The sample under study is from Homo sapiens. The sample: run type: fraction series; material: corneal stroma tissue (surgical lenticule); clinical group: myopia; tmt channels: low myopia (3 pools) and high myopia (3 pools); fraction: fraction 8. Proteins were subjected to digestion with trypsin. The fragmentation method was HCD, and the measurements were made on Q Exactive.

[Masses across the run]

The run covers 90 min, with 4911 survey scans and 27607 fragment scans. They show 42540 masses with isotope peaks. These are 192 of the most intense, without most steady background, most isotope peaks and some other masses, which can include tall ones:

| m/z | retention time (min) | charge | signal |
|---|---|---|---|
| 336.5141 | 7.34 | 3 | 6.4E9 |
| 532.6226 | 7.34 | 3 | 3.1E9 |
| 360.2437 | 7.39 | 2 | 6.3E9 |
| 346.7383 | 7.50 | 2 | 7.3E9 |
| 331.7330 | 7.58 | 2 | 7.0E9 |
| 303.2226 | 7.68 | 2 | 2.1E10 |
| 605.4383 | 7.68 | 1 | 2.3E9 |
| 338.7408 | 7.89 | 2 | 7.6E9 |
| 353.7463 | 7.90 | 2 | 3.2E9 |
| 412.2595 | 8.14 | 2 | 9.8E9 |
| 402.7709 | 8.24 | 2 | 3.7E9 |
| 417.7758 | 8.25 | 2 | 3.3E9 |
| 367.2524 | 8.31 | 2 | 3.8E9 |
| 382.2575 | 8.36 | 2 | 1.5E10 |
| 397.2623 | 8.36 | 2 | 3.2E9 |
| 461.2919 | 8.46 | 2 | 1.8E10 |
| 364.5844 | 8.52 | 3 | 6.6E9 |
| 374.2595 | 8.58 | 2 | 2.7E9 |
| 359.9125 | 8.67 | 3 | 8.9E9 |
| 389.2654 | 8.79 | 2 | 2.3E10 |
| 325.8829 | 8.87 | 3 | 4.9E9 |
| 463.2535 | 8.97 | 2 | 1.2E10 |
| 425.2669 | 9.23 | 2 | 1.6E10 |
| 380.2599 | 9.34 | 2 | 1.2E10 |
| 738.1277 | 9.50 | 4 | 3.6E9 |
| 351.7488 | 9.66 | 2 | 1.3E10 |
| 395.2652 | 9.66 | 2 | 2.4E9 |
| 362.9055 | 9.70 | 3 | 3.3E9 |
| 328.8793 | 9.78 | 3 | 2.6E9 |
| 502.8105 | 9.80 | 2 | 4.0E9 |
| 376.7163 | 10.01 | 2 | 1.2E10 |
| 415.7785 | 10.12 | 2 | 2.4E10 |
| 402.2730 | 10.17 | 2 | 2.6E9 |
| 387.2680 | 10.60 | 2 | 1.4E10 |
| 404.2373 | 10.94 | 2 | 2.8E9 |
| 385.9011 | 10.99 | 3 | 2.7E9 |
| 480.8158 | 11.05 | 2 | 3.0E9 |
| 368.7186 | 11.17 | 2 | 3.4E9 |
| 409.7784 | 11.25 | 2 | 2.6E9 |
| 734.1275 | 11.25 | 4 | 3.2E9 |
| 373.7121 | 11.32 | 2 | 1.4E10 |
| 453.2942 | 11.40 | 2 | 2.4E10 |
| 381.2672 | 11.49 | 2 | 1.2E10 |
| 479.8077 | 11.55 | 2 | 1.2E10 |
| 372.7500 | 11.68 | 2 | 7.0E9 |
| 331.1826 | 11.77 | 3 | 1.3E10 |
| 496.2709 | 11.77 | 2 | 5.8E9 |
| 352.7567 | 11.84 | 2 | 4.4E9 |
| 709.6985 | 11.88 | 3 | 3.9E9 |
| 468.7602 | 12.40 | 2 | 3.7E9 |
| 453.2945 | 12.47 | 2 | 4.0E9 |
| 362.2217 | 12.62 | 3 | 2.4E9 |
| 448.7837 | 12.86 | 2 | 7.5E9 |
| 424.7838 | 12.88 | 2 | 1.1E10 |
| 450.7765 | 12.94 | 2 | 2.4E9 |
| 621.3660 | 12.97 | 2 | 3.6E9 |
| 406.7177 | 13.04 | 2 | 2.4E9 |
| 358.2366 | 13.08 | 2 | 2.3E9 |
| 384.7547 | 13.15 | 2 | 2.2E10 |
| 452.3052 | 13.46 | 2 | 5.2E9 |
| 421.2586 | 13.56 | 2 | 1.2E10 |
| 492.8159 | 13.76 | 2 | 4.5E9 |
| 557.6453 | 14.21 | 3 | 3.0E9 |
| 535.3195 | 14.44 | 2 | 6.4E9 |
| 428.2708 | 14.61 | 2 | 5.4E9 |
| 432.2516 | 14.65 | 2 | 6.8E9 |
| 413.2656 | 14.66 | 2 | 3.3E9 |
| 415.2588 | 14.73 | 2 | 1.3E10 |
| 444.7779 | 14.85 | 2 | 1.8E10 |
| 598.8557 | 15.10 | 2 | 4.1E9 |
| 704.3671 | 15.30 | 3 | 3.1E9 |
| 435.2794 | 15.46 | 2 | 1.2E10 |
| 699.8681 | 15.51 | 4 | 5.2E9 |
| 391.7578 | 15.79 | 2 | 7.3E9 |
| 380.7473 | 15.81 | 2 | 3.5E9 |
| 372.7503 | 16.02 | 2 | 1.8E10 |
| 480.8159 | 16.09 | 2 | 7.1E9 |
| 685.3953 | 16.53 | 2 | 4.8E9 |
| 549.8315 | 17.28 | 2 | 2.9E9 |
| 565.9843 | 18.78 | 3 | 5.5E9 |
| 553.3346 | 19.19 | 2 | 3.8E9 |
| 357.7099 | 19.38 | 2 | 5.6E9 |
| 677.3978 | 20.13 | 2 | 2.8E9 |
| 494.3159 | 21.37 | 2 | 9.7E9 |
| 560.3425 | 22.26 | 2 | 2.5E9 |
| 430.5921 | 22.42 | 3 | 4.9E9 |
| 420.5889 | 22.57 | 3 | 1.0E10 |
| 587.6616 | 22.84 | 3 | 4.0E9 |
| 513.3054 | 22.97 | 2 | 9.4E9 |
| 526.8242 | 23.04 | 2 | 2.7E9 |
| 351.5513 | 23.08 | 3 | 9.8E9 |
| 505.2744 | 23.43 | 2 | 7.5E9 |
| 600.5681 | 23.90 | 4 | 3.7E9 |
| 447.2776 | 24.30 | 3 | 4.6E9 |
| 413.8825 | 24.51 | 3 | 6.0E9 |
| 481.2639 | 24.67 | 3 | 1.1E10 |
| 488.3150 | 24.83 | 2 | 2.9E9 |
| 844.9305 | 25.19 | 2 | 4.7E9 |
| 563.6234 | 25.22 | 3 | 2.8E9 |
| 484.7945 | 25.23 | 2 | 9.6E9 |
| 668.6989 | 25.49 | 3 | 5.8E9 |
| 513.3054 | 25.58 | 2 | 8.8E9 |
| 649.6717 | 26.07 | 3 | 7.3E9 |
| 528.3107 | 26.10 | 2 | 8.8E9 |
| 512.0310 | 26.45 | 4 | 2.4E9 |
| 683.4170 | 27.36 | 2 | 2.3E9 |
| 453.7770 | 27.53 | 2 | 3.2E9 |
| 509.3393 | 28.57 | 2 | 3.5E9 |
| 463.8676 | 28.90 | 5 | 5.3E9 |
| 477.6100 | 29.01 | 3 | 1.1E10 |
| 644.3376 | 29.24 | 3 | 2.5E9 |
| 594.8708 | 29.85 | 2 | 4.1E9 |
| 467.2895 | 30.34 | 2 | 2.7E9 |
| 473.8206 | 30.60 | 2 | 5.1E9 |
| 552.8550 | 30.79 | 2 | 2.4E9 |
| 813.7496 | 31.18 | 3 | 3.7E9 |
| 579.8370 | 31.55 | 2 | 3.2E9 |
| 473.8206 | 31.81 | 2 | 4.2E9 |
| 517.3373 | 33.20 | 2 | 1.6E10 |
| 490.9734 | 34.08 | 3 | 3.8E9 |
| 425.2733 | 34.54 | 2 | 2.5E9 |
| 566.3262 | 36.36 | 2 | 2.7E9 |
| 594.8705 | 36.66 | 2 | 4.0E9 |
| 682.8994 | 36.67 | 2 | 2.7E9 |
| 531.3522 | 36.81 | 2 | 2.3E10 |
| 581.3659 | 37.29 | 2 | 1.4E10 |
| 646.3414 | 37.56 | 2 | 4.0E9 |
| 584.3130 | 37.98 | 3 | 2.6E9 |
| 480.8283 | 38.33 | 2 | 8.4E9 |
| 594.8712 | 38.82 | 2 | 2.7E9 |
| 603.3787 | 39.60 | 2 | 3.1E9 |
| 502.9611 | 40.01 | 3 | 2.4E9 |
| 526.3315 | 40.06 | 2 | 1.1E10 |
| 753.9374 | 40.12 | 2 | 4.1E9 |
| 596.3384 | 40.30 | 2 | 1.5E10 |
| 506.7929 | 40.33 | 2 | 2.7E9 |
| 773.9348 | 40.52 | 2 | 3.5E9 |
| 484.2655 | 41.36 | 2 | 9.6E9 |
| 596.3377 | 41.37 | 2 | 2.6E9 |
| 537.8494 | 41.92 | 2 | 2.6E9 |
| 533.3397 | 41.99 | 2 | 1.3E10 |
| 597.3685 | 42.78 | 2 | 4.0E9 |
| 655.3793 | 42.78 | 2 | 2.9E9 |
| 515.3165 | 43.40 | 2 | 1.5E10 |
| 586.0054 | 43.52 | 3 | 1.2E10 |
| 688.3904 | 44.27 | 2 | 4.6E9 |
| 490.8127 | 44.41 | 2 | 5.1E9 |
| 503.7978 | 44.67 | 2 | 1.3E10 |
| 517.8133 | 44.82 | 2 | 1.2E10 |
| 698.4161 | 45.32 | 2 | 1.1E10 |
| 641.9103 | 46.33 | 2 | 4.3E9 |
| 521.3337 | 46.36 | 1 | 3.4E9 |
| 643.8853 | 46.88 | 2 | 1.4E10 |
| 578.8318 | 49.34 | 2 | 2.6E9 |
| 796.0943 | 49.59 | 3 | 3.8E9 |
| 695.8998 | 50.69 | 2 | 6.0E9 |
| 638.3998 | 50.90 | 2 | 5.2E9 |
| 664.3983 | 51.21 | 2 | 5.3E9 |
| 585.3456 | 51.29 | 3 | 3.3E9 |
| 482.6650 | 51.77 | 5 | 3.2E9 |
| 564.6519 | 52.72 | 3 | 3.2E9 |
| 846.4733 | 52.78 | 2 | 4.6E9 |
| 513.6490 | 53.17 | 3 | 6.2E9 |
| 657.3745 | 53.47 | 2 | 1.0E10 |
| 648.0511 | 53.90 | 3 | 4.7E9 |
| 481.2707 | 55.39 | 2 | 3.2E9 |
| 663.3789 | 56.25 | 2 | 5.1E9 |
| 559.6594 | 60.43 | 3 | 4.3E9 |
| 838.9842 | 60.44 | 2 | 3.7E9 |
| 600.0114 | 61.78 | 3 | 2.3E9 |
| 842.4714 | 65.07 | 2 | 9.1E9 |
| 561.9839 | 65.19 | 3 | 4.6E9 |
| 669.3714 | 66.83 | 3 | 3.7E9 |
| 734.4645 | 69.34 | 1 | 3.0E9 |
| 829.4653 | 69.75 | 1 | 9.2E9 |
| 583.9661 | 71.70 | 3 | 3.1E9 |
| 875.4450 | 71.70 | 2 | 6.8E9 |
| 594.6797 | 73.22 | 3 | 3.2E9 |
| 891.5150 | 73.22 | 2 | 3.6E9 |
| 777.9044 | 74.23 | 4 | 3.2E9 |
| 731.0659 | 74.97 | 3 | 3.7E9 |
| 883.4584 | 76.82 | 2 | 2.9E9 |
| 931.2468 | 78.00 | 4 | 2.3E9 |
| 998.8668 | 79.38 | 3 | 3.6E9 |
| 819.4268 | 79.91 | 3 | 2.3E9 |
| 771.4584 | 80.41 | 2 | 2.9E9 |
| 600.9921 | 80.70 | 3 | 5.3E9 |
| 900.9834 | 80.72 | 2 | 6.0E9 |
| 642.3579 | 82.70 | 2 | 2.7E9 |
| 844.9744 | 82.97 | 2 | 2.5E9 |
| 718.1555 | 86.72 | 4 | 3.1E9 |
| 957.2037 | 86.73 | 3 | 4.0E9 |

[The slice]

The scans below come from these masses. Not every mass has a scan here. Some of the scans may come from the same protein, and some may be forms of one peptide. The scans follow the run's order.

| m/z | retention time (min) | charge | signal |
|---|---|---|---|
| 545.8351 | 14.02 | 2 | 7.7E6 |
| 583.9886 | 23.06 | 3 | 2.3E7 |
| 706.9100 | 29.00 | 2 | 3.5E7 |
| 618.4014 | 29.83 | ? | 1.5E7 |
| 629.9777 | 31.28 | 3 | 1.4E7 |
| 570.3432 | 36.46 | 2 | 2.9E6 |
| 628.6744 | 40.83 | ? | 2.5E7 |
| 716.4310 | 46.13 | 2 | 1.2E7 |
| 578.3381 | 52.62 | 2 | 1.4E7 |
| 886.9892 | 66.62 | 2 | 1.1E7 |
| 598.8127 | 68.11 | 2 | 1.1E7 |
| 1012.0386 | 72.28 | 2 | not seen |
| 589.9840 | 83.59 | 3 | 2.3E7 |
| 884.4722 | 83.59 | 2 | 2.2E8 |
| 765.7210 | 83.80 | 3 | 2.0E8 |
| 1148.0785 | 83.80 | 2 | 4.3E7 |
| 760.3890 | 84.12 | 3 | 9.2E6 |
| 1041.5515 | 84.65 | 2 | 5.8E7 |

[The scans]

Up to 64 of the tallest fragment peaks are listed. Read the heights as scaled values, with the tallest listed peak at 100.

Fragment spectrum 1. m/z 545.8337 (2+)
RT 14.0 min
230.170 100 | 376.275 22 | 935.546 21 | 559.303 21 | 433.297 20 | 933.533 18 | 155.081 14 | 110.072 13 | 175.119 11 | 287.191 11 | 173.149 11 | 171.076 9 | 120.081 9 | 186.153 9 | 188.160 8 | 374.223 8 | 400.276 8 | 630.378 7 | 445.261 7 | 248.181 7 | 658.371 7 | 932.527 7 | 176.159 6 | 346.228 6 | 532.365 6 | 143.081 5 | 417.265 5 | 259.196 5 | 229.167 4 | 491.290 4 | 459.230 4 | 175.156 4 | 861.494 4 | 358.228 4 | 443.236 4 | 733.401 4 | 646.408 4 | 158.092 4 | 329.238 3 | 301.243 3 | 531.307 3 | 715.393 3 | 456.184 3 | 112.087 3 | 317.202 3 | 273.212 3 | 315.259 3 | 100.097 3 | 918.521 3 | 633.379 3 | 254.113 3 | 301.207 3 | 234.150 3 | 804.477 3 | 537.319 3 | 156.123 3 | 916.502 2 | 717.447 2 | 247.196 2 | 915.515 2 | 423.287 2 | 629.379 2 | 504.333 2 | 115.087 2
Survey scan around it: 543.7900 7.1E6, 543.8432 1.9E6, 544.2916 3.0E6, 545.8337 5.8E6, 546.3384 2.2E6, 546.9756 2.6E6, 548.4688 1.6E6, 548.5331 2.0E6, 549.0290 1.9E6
Putative peptide: (+229.16)-GSANVGK(+229.16) (confidence 99%)
Protein: Collagen alpha-3(VI) chain (COL6A3, P12111)
Peak annotations: {"y1": 376.275, "y2": 433.297, "y3": 532.365, "y4": 646.408, "y5": 717.447, "y6": 804.477, "b1": 287.191, "b2": 374.223, "b3": 445.261, "b4": 559.303, "b5": 658.371, "b6": 715.393, "y4-NH3": 629.379, "a1": 259.196, "a2": 346.228, "a3": 417.265, "a4": 531.307, "a5": 630.378, "parent-NH3++": 537.319, "tag ion": 230.170}

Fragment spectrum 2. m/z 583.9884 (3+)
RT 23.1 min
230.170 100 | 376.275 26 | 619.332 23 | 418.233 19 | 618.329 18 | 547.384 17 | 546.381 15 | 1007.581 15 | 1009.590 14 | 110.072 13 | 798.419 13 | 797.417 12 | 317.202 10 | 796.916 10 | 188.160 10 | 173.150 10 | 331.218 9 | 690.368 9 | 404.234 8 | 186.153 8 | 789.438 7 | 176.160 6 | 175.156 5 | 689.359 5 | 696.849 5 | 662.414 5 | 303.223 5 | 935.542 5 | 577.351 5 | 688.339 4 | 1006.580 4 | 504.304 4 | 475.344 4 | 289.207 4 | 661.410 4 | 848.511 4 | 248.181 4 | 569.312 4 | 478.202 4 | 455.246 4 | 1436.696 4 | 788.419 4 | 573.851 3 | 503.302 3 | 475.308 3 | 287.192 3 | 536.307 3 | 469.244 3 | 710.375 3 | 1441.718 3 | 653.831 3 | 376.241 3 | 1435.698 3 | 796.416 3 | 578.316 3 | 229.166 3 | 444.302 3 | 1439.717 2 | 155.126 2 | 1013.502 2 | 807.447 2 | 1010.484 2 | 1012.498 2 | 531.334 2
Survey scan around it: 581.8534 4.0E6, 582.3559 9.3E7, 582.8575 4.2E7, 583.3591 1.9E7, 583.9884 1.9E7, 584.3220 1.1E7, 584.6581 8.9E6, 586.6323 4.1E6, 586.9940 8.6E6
Putative peptide: (+229.16)-TLSGTPEVHSNK(+229.16) + a sodium ion in place of a proton (+21.982 Da) (site open) (confidence 40%)
Protein: Collagen alpha-3(VI) chain (COL6A3, P12111), if the peptide is right
Peak annotations: {"y1": 376.275, "y3": 577.351, "y10++": 653.831, "y11++": 710.375, "b1": 331.218, "b2": 444.302, "b3": 531.334, "a1": 303.223, "parent-NH3+++": 578.316, "immonium H": 110.072, "tag ion": 230.170}

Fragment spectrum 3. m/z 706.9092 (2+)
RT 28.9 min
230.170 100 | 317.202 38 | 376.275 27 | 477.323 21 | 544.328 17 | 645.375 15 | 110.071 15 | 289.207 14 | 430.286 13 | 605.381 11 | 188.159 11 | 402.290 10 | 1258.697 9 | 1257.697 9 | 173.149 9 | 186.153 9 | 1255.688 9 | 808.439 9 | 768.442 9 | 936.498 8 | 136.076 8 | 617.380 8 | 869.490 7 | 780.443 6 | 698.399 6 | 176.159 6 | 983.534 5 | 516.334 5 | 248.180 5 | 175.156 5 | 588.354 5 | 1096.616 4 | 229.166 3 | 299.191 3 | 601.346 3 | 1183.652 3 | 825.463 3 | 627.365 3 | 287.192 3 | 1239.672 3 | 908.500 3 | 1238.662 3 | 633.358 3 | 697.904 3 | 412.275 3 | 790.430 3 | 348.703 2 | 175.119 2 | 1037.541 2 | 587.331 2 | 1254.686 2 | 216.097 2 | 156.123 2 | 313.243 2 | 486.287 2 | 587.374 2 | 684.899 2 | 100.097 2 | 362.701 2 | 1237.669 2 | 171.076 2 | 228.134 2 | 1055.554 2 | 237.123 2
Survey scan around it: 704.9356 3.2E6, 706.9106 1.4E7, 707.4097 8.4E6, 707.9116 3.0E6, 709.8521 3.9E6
Putative peptide: (+229.16)-SLNTYQTK(+229.16) (confidence 99%)
Protein: Collagen alpha-3(VI) chain (COL6A3, P12111)
Peak annotations: {"y1": 376.275, "y2": 477.323, "y3": 605.381, "y4": 768.442, "y5": 869.490, "y6": 983.534, "y7": 1096.616, "b1": 317.202, "b2": 430.286, "b3": 544.328, "b4": 645.375, "b5": 808.439, "b6": 936.498, "b7": 1037.541, "y3-H2O": 587.374, "y3-NH3": 588.354, "b2-H2O": 412.275, "b4-H2O": 627.365, "b5-H2O": 790.430, "a1": 289.207, "a2": 402.290, "a3": 516.334, "a4": 617.380, "a5": 780.443, "a6": 908.500, "parent-H2O++": 697.904, "parent-NH3++": 698.399, "int(NT)": 216.097, "int(LN)": 228.134, "immonium Y": 136.076, "tag ion": 230.170}

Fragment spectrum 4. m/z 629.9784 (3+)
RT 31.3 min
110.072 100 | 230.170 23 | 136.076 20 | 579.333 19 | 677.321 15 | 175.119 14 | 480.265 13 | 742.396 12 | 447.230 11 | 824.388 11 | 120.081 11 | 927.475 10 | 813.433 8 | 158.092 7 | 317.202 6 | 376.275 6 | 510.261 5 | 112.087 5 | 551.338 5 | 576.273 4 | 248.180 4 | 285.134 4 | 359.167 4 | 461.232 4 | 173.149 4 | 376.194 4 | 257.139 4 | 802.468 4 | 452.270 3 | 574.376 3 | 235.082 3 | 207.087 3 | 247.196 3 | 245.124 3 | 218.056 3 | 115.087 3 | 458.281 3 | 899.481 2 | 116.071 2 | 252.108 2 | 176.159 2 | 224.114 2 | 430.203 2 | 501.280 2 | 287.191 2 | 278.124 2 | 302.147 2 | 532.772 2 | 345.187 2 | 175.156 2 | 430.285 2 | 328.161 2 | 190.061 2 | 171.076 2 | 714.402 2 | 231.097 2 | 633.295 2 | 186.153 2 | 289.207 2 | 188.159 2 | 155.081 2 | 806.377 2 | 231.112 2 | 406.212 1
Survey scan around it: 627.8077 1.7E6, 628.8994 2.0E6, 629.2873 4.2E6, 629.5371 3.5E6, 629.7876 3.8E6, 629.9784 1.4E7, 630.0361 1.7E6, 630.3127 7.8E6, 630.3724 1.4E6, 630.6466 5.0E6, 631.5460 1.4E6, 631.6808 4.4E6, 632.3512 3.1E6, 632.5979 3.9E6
Putative peptide: (+229.16)-SYVYANHFTEAGGSR (confidence 99%)
Protein: Collagen alpha-3(VI) chain (COL6A3, P12111)
Peak annotations: {"y1": 175.119, "y4": 376.194, "y5": 447.230, "y6": 576.273, "y7": 677.321, "y8": 824.388, "b1": 317.202, "b2": 480.265, "b3": 579.333, "b4": 742.396, "b5": 813.433, "b6": 927.475, "b7++": 532.772, "y1-NH3": 158.092, "y2-NH3": 245.124, "y3-NH3": 302.147, "y4-NH3": 359.167, "y5-NH3": 430.203, "y8-H2O": 806.377, "a1": 289.207, "a2": 452.270, "a3": 551.338, "a4": 714.402, "a6": 899.481, "int(NH-CO)": 224.114, "int(TE)": 231.097, "int(NH)": 252.108, "int(HF-CO)": 257.139, "int(HF)": 285.134, "immonium H": 110.072, "immonium R-NH3": 112.087, "immonium F": 120.081, "immonium Y": 136.076, "tag ion": 230.170}

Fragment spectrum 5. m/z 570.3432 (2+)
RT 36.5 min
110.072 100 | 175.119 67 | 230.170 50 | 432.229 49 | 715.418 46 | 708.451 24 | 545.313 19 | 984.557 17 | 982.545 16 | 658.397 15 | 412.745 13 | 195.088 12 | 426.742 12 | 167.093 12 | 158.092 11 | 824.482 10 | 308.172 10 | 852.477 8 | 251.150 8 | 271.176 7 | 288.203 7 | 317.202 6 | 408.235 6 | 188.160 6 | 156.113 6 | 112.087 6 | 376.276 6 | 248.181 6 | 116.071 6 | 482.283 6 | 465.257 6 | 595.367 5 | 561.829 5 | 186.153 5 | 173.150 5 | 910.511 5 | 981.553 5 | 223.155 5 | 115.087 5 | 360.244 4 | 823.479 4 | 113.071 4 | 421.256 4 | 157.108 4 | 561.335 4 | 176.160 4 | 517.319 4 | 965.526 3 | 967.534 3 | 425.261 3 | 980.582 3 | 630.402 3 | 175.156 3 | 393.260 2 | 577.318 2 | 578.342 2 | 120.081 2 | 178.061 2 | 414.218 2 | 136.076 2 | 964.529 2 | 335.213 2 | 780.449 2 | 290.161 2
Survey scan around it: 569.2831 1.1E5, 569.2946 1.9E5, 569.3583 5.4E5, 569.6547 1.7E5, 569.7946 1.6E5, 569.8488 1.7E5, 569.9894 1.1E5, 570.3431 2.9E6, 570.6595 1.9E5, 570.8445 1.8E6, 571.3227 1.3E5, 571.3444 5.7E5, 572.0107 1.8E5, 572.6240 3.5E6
Putative peptide: (+229.16)-SDILGHLR (confidence 99%)
Protein: Collagen alpha-3(VI) chain (COL6A3, P12111)
Peak annotations: {"y1": 175.119, "y2": 288.203, "y3": 425.261, "y4": 482.283, "y5": 595.367, "y6": 708.451, "y7": 823.479, "b1": 317.202, "b2": 432.229, "b3": 545.313, "b4": 658.397, "b5": 715.418, "b6": 852.477, "b6++": 426.742, "y1-H2O": 157.108, "y1-NH3": 158.092, "y2-NH3": 271.176, "y3-NH3": 408.235, "y4-NH3": 465.257, "y5-NH3": 578.342, "b2-H2O": 414.218, "a3": 517.319, "a4": 630.402, "a6": 824.482, "parent-H2O++": 561.335, "parent-NH3++": 561.829, "int(GH-CO)": 167.093, "int(GH)": 195.088, "int(HL-CO)": 223.155, "int(HL)": 251.150, "int(LGH)": 308.172, "int(ILGH)": 421.256, "immonium H": 110.072, "immonium R-NH3": 112.087, "tag ion": 230.170}

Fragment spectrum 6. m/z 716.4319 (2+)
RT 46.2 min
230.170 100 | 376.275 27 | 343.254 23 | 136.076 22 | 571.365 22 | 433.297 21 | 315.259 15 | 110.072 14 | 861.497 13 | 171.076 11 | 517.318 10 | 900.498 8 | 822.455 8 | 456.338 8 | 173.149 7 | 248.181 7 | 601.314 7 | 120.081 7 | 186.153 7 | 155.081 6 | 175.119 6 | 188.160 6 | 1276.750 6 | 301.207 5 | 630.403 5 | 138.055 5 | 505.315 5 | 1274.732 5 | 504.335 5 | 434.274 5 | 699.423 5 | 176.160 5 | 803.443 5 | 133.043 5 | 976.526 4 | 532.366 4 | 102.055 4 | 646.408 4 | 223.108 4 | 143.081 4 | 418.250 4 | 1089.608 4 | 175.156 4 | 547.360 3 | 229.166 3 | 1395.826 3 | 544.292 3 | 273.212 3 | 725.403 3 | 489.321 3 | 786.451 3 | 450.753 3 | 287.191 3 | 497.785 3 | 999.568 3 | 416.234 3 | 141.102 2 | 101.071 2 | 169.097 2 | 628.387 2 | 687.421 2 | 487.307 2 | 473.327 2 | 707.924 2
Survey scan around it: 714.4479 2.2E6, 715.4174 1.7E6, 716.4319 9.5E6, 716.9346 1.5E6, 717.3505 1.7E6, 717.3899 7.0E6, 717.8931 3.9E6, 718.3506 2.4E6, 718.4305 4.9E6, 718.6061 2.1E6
Against scan 1, this peptide measures about 341.20 Da heavier. The peaks in common include scan 1's y1, y2, y3 and y4. Moved by the same mass: scan 1's b1 to 628.387 (b4 here), b3 to 786.451 (b6 here), b4 to 900.498 (b7 here), b5 to 999.568 (b8 here).
Putative peptide: (+229.16)-LLDGSANVGK(+229.16) (confidence 99%)
Protein: Collagen alpha-3(VI) chain (COL6A3, P12111)
Peak annotations: {"y1": 376.275, "y2": 433.297, "y3": 532.366, "y4": 646.408, "y7": 861.497, "y8": 976.526, "y9": 1089.608, "b1": 343.254, "b2": 456.338, "b3": 571.365, "b4": 628.387, "b6": 786.451, "b7": 900.498, "b8": 999.568, "a1": 315.259, "parent-NH3++": 707.924, "tag ion": 230.170}

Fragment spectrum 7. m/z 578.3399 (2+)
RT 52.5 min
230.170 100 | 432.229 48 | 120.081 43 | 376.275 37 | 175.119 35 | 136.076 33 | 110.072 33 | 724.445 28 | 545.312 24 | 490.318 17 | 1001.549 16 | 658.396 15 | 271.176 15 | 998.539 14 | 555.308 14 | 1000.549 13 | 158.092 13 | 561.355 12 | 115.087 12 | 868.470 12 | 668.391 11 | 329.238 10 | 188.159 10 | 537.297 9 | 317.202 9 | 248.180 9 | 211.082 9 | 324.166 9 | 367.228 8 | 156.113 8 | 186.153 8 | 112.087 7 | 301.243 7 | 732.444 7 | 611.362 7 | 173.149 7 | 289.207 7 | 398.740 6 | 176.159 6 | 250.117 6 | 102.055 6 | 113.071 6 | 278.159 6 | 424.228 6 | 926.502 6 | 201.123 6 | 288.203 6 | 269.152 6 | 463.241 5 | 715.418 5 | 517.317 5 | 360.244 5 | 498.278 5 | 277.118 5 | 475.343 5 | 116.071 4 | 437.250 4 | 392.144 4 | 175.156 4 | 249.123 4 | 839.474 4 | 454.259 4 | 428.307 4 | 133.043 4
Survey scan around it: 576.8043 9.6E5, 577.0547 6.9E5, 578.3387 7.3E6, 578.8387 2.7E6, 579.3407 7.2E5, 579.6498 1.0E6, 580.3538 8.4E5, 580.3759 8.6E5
Compared with scan 5, this peptide measures about 15.99 Da heavier. Recurring here: scan 5's b1, b2, b3, b4, b5, y1 and y2. Shifted by that mass: scan 5's b6 to 868.470, y4 to 498.278, y5 to 611.362, y6 to 724.445, y7 to 839.474.
Putative peptide: (+229.16)-SDILGH(+15.99)LR (confidence 90%)
Protein: Collagen alpha-3(VI) chain (COL6A3, P12111)
Peak annotations: {"y1": 175.119, "y2": 288.203, "y4": 498.278, "y5": 611.362, "y6": 724.445, "y7": 839.474, "b1": 317.202, "b2": 432.229, "b3": 545.312, "b4": 658.396, "b5": 715.418, "b6": 868.470, "y1-NH3": 158.092, "y2-NH3": 271.176, "y3-NH3": 424.228, "a1": 289.207, "a3": 517.317, "int(LGH(+15.99))": 324.166, "int(ILGH(+15.99))": 437.250, "immonium H": 110.072, "immonium R-NH3": 112.087, "tag ion": 230.170}

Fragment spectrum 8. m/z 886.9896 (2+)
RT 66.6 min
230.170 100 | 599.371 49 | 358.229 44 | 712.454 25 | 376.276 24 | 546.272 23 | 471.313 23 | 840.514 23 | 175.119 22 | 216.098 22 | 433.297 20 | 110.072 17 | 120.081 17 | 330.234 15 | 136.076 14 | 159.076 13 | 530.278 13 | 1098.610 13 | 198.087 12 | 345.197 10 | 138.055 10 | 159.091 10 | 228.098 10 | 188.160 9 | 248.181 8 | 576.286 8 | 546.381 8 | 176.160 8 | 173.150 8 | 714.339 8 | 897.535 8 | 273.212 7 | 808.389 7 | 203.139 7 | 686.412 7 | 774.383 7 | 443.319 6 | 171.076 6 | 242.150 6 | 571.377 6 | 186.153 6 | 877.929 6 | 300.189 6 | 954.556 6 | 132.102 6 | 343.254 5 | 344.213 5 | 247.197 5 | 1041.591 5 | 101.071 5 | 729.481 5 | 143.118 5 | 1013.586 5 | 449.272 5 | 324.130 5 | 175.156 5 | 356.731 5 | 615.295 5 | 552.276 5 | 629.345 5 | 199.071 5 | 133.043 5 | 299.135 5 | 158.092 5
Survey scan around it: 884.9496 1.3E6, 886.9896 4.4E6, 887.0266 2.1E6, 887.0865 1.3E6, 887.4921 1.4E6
Putative peptide: (+229.16)-QLQLQGGSGLNTGSAL (confidence 99%)
Protein: Collagen alpha-3(VI) chain (COL6A3, P12111)
Peak annotations: {"y1": 132.102, "y2": 203.139, "b1": 358.229, "b2": 471.313, "b3": 599.371, "b4": 712.454, "b5": 840.514, "b6": 897.535, "b7": 954.556, "b8": 1041.591, "b9": 1098.610, "a1": 330.234, "a2": 443.319, "a3": 571.377, "int(GSA-H2O)": 198.087, "int(GSA)": 216.098, "immonium Q": 101.071, "tag ion": 230.170}

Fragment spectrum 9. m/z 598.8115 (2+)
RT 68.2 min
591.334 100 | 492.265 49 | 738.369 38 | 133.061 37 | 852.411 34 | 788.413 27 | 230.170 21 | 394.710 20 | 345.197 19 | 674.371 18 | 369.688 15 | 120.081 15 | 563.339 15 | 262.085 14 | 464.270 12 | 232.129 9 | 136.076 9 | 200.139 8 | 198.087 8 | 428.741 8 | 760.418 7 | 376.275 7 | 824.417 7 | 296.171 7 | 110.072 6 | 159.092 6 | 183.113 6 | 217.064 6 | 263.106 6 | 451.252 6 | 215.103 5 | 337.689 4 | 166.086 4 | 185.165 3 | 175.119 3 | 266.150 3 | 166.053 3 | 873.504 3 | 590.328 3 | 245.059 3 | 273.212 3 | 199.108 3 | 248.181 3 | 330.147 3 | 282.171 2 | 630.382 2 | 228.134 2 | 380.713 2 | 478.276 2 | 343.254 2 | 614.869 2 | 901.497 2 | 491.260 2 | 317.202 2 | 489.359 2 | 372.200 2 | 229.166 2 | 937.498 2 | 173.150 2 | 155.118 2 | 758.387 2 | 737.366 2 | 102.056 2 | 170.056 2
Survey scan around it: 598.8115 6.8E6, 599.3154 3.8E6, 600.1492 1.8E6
Putative peptide: (+229.16)-DFVM(+15.99)NLVN (confidence 99%)
Protein: Collagen alpha-3(VI) chain (COL6A3, P12111)
Peak annotations: {"y1": 133.061, "y2": 232.129, "b1": 345.197, "b2": 492.265, "b3": 591.334, "b4": 738.369, "b5": 852.411, "y2-NH3": 215.103, "b4-CH4SO": 674.371, "b5-CH4SO": 788.413, "b6-CH4SO": 901.497, "a1": 317.202, "a2": 464.270, "a3": 563.339, "a5": 824.417, "int(NL-CO)": 200.139, "int(NL)": 228.134, "int(M(+15.99)N)": 262.085, "immonium F": 120.081, "tag ion": 230.170}

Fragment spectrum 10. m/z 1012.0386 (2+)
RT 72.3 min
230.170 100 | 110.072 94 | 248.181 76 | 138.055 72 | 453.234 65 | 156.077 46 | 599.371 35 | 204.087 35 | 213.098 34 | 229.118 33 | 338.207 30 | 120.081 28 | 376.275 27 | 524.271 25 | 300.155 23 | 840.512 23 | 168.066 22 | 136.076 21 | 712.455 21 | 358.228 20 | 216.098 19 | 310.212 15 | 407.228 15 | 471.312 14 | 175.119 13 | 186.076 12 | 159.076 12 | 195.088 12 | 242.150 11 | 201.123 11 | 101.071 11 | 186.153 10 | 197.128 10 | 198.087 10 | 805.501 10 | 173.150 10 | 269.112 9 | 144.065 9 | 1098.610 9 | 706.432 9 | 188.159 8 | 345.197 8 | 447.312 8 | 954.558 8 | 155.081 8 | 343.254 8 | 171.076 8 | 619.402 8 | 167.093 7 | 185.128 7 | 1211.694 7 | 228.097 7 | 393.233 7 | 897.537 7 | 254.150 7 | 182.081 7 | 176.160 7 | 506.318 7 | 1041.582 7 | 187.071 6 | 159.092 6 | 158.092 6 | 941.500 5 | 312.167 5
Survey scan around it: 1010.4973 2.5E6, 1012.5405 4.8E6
Relative to scan 8, the neutral mass is about 250.10 Da heavier. The peaks in common include that scan's b2, b3, b4, b5, b6, b7, b8 and b9. Shifted by that mass: that scan's y2 to 453.234 (y4 here).
Putative peptide: (+229.16)-QLQLQGGSGLNTGSALSY (confidence 99%)
Protein: Collagen alpha-3(VI) chain (COL6A3, P12111)
Peak annotations: {"y1": 182.081, "y2": 269.112, "y4": 453.234, "b1": 358.228, "b2": 471.312, "b3": 599.371, "b4": 712.455, "b5": 840.512, "b6": 897.537, "b7": 954.558, "b8": 1041.582, "b9": 1098.610, "b10": 1211.694, "int(GSA-H2O)": 198.087, "int(GSA)": 216.098, "immonium Q": 101.071, "immonium Y": 136.076, "tag ion": 230.170}

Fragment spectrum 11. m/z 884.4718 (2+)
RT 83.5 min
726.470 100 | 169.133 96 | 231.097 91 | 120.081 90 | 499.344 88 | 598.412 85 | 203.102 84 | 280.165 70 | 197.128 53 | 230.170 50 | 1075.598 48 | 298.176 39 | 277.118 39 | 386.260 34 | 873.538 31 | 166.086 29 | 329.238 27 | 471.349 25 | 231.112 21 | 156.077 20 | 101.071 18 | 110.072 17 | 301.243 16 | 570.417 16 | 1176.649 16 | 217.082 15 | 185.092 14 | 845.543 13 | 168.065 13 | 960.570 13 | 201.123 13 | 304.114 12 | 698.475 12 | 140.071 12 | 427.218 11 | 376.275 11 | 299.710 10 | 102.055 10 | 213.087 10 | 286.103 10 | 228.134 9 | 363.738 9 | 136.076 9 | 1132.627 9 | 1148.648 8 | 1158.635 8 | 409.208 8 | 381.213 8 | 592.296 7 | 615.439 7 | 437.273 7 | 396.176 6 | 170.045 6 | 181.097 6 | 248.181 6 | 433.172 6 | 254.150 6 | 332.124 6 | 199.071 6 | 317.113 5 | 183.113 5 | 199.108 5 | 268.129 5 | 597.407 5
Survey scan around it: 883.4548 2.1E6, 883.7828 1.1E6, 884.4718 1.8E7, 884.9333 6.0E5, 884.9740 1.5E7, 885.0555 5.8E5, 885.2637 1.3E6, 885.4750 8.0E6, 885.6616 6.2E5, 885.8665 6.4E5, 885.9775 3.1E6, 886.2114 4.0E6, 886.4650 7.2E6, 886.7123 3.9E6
Putative peptide: (+229.16)-VGLVQFSDTPVTEF (confidence 99%)
Protein: Collagen alpha-3(VI) chain (COL6A3, P12111)
Peak annotations: {"y1": 166.086, "y3": 396.176, "y5": 592.296, "b1": 329.238, "b2": 386.260, "b3": 499.344, "b4": 598.412, "b5": 726.470, "b6": 873.538, "b7": 960.570, "b8": 1075.598, "b9": 1176.649, "y2-H2O": 277.118, "b9-H2O": 1158.635, "a1": 301.243, "a3": 471.349, "a4": 570.417, "a5": 698.475, "a6": 845.543, "a9": 1148.648, "int(PV-CO)": 169.133, "int(TP-H2O)": 181.097, "int(VT-H2O)": 183.113, "int(PV)": 197.128, "int(DT-H2O)": 199.071, "int(TP)": 199.108, "int(VT)": 201.123, "int(TE-CO)": 203.102, "int(TE-H2O)": 213.087, "int(DT)": 217.082, "int(VQ)": 228.134, "int(TE)": 231.097, "int(TPV-H2O)": 280.165, "int(SDT-H2O)": 286.103, "int(TPV)": 298.176, "int(SDT)": 304.114, "int(PVTE)": 427.218, "immonium Q": 101.071, "immonium E": 102.055, "immonium F": 120.081, "tag ion": 230.170}

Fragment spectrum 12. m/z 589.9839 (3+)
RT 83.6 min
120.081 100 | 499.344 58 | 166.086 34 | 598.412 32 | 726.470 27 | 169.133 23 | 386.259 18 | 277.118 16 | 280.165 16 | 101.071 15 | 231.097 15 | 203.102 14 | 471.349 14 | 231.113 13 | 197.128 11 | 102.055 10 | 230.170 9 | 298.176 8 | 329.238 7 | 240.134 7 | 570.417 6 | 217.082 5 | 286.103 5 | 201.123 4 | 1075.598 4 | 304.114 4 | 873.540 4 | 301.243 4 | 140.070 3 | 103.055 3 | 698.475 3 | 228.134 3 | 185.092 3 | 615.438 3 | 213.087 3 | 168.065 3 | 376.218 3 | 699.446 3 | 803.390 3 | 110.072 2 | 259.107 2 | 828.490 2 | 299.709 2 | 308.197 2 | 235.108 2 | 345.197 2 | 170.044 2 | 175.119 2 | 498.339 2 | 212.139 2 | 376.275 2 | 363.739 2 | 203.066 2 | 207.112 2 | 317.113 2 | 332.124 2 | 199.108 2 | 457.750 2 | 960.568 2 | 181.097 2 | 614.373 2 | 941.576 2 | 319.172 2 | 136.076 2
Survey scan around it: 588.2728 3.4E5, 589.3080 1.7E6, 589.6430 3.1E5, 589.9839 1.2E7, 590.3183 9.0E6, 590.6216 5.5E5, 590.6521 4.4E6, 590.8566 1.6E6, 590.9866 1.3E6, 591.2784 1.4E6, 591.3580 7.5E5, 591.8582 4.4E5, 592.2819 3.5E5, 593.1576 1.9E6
Same neutral mass as scan 11, in a different charge state and at about the same time. Recurring here: scan 11's b2, b3, b4, b5, b6, b7, b8 and y1.
Putative peptide: (+229.16)-VGLVQFSDTPVTEF (confidence 99%)
Protein: Collagen alpha-3(VI) chain (COL6A3, P12111)
Peak annotations: {"y1": 166.086, "b1": 329.238, "b2": 386.259, "b3": 499.344, "b4": 598.412, "b5": 726.470, "b6": 873.540, "b7": 960.568, "b8": 1075.598, "y2-H2O": 277.118, "a1": 301.243, "a3": 471.349, "a4": 570.417, "a5": 698.475, "int(PV-CO)": 169.133, "int(TP-H2O)": 181.097, "int(PV)": 197.128, "int(TP)": 199.108, "int(VT)": 201.123, "int(SD)": 203.066, "int(TE-CO)": 203.102, "int(FS-CO)": 207.112, "int(TE-H2O)": 213.087, "int(DT)": 217.082, "int(VQ)": 228.134, "int(TE)": 231.097, "int(FS)": 235.108, "int(TPV-H2O)": 280.165, "int(SDT-H2O)": 286.103, "int(TPV)": 298.176, "int(SDT)": 304.114, "immonium Q": 101.071, "immonium E": 102.055, "immonium F": 120.081, "tag ion": 230.170}

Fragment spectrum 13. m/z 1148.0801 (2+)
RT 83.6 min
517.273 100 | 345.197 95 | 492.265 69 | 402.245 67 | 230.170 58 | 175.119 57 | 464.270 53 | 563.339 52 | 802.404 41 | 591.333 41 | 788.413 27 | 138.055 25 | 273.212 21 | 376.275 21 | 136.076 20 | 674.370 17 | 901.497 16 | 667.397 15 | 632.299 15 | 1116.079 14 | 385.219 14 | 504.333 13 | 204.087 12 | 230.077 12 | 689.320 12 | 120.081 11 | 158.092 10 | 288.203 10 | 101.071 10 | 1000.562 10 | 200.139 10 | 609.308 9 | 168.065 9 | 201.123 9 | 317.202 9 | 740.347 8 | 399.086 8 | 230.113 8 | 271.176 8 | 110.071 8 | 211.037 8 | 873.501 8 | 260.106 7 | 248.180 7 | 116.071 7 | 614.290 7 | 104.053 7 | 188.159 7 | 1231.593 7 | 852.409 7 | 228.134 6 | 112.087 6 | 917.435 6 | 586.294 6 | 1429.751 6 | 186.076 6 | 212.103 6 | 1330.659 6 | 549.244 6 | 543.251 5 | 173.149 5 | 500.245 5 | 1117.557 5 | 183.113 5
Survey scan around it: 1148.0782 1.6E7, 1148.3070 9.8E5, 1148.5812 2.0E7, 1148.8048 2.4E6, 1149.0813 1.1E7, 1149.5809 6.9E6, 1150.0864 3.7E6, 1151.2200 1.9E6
Compared with scan 9, the neutral mass is about 1098.54 Da heavier. Shared peaks include that scan's b1, b2, b3 and b5. Moved by the same mass: scan 9's y1 to 1231.593 (y11 here), y2 to 1330.659 (y12 here).
Putative peptide: (+229.16)-DFVM(+15.99)NLVNSLDIGN(+0.98)DNIR (confidence 99%)
Protein: Collagen alpha-3(VI) chain (COL6A3, P12111)
Peak annotations: {"y1": 175.119, "y2": 288.203, "y3": 402.245, "y4": 517.273, "y5": 632.299, "y6": 689.320, "y7": 802.404, "y8": 917.435, "y10": 1117.557, "y11": 1231.593, "y12": 1330.659, "b1": 345.197, "b2": 492.265, "b3": 591.333, "b5": 852.409, "y1-NH3": 158.092, "y2-NH3": 271.176, "y3-NH3": 385.219, "y4-NH3": 500.245, "y5-H2O": 614.290, "b4-CH4SO": 674.370, "b5-CH4SO": 788.413, "b6-CH4SO": 901.497, "b7-CH4SO": 1000.562, "b11-CH4SO": 1429.751, "a1": 317.202, "a2": 464.270, "a3": 563.339, "parent-CH4SO++": 1116.079, "int(SL-H2O)": 183.113, "int(NL-CO)": 200.139, "int(SL)": 201.123, "int(NL)": 228.134, "int(DN)": 230.077, "immonium M": 104.053, "immonium R-NH3": 112.087, "immonium F": 120.081, "tag ion": 230.170}

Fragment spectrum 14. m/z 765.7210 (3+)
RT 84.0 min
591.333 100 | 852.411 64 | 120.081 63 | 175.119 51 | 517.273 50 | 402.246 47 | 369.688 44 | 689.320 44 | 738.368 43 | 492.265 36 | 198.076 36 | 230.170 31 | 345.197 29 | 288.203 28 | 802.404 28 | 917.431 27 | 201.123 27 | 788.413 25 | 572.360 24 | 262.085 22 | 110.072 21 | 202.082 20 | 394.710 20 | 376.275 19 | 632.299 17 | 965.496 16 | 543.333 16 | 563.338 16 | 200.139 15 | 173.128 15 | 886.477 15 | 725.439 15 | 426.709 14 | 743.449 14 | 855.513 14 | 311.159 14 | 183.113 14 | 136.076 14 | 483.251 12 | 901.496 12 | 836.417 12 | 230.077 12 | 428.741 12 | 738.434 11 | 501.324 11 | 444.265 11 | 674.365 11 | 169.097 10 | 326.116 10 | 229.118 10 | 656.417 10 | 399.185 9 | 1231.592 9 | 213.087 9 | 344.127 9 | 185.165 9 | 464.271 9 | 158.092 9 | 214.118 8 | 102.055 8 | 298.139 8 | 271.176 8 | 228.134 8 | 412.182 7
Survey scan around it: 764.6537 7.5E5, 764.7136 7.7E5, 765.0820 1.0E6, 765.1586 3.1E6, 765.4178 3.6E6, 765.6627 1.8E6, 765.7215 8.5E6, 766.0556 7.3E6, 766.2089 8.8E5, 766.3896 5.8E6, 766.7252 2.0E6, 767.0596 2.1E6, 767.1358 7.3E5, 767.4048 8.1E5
The same neutral mass as scan 13, in a different charge state and at about the same time. Shared peaks include that scan's y2, y3, y4, y5, y6, y7, y8 and y11.
Putative peptide: (+229.16)-DFVM(+15.99)NLVNSLDIGN(+0.98)DNIR (confidence 99%)
Protein: Collagen alpha-3(VI) chain (COL6A3, P12111)
Peak annotations: {"y1": 175.119, "y2": 288.203, "y3": 402.246, "y4": 517.273, "y5": 632.299, "y6": 689.320, "y7": 802.404, "y8": 917.431, "y11": 1231.592, "b1": 345.197, "b2": 492.265, "b3": 591.333, "b4": 738.368, "b5": 852.411, "b6": 965.496, "y1-NH3": 158.092, "y2-NH3": 271.176, "b5-CH4SO": 788.413, "b6-CH4SO": 901.496, "a2": 464.271, "a3": 563.338, "int(SL-CO)": 173.128, "int(SL-H2O)": 183.113, "int(NL-CO)": 200.139, "int(SL)": 201.123, "int(NS)": 202.082, "int(VN)": 214.118, "int(NL)": 228.134, "int(LD)": 229.118, "int(DN)": 230.077, "int(M(+15.99)N)": 262.085, "immonium F": 120.081, "tag ion": 230.170}

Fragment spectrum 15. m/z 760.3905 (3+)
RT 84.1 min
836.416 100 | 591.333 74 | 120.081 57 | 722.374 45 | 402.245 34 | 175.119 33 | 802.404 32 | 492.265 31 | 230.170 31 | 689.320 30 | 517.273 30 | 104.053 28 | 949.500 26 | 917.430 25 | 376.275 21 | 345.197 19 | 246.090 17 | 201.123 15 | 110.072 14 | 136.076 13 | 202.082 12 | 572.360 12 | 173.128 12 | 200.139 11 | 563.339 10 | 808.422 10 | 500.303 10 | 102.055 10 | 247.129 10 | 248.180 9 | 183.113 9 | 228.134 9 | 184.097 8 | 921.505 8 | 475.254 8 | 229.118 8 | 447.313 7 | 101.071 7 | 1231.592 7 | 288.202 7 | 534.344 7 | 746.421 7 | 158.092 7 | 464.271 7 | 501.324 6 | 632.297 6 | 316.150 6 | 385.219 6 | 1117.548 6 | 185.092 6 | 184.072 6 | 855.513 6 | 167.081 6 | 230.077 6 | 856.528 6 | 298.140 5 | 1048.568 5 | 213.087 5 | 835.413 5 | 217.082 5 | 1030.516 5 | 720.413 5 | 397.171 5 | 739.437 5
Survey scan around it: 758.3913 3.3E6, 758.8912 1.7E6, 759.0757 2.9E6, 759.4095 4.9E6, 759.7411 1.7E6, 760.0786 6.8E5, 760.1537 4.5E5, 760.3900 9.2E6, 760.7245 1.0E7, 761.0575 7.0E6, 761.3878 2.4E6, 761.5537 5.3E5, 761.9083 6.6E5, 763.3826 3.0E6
Relative to scan 14, this peptide measures about 15.99 Da lighter. Recurring here: that scan's y2, y3, y4, y5, y6, y7, y8 and y11. Moved by the same mass: that scan's b4 to 722.374, b5 to 836.416, b6 to 949.500.
Putative peptide: (+229.16)-DFVMNLVNSLDIGN(+0.98)DNIR (confidence 99%)
Protein: Collagen alpha-3(VI) chain (COL6A3, P12111)
Peak annotations: {"y1": 175.119, "y2": 288.202, "y3": 402.245, "y4": 517.273, "y5": 632.297, "y6": 689.320, "y7": 802.404, "y8": 917.430, "y9": 1030.516, "y10": 1117.548, "y11": 1231.592, "b1": 345.197, "b2": 492.265, "b3": 591.333, "b4": 722.374, "b5": 836.416, "b6": 949.500, "b7": 1048.568, "y1-NH3": 158.092, "y3-NH3": 385.219, "a2": 464.271, "a3": 563.339, "a5": 808.422, "a6": 921.505, "int(SL-CO)": 173.128, "int(SL-H2O)": 183.113, "int(NS-H2O)": 184.072, "int(NL-CO)": 200.139, "int(SL)": 201.123, "int(NS)": 202.082, "int(NL)": 228.134, "int(LD)": 229.118, "int(DN)": 230.077, "int(MN)": 246.090, "int(SLD-H2O)": 298.140, "int(SLD)": 316.150, "immonium M": 104.053, "immonium F": 120.081, "tag ion": 230.170}

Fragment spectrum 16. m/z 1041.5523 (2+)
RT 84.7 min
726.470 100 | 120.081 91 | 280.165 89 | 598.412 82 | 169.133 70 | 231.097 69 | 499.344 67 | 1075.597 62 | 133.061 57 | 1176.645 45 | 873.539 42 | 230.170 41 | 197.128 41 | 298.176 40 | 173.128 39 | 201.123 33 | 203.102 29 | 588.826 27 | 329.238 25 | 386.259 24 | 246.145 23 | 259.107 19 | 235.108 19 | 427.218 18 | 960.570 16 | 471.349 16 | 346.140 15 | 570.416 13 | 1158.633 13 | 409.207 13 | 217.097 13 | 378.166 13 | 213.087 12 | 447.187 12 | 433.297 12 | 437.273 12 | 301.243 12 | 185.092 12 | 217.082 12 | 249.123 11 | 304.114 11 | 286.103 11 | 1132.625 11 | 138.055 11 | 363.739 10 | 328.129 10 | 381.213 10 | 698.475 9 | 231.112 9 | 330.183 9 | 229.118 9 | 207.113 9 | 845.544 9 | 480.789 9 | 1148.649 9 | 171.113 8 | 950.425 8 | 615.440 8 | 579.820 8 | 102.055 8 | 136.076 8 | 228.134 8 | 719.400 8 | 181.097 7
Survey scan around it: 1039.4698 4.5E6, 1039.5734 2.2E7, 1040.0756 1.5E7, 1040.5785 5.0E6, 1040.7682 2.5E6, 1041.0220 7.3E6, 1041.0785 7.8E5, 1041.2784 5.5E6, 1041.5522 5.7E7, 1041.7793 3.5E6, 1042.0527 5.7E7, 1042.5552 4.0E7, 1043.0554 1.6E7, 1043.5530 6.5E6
Relative to scan 12, the neutral mass is about 314.16 Da heavier. The peaks in common include scan 12's b1, b2, b3, b4, b5, b6, b7 and b8.
Putative peptide: (+229.16)-VGLVQFSDTPVTEFSLN (confidence 99%)
Protein: Collagen alpha-3(VI) chain (COL6A3, P12111)
Peak annotations: {"y1": 133.061, "y2": 246.145, "b1": 329.238, "b2": 386.259, "b3": 499.344, "b4": 598.412, "b5": 726.470, "b6": 873.539, "b7": 960.570, "b8": 1075.597, "b9": 1176.645, "y2-H2O": 228.134, "y2-NH3": 229.118, "b9-H2O": 1158.633, "a1": 301.243, "a3": 471.349, "a4": 570.416, "a5": 698.475, "a6": 845.544, "a9": 1148.649, "int(PV-CO)": 169.133, "int(GL)": 171.113, "int(VT-CO)": 173.128, "int(PV)": 197.128, "int(VT)": 201.123, "int(TE-CO)": 203.102, "int(FS-CO)": 207.113, "int(TE-H2O)": 213.087, "int(DT)": 217.082, "int(FS-H2O)": 217.097, "int(TE)": 231.097, "int(FS)": 235.108, "int(TPV-H2O)": 280.165, "int(SDT-H2O)": 286.103, "int(TPV)": 298.176, "int(SDT)": 304.114, "int(TEF)": 378.166, "int(PVTE)": 427.218, "immonium E": 102.055, "immonium F": 120.081, "tag ion": 230.170}

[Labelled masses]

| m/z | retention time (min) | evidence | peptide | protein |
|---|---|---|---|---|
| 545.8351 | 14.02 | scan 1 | (+229.16)-GSANVGK(+229.16) | COL6A3 |
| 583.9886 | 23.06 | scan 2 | (+229.16)-TLSGTPEVHSNK(+229.16) + a sodium ion in place of a proton (+21.982 Da) (site open) (only a guess) | COL6A3, if the peptide is right |
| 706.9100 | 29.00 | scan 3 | (+229.16)-SLNTYQTK(+229.16) | COL6A3 |
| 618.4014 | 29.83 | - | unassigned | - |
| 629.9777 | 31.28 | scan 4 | (+229.16)-SYVYANHFTEAGGSR | COL6A3 |
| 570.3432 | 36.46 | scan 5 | (+229.16)-SDILGHLR | COL6A3 |
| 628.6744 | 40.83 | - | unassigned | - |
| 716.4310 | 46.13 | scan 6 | (+229.16)-LLDGSANVGK(+229.16) | COL6A3 |
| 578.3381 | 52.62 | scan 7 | (+229.16)-SDILGH(+15.99)LR | COL6A3 |
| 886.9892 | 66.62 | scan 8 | (+229.16)-QLQLQGGSGLNTGSAL | COL6A3 |
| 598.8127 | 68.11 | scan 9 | (+229.16)-DFVM(+15.99)NLVN | COL6A3 |
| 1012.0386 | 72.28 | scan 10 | (+229.16)-QLQLQGGSGLNTGSALSY | COL6A3 |
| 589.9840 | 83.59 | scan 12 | (+229.16)-VGLVQFSDTPVTEF | COL6A3 |
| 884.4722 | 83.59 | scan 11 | (+229.16)-VGLVQFSDTPVTEF | COL6A3 |
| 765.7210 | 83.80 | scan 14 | (+229.16)-DFVM(+15.99)NLVNSLDIGN(+0.98)DNIR | COL6A3 |
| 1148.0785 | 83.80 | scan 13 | (+229.16)-DFVM(+15.99)NLVNSLDIGN(+0.98)DNIR | COL6A3 |
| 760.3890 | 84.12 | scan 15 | (+229.16)-DFVMNLVNSLDIGN(+0.98)DNIR | COL6A3 |
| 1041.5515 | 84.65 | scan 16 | (+229.16)-VGLVQFSDTPVTEFSLN | COL6A3 |

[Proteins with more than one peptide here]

- Scans 1, 3, 4, 5, 6, 7, 8, 9, 10, 11, 12, 13, 14, 15 and 16: 11 peptides of Collagen alpha-3(VI) chain (COL6A3, P12111). These scans cover residues 643-652 and 660-738 of its 3177 residues. Scan 2 may belong here too.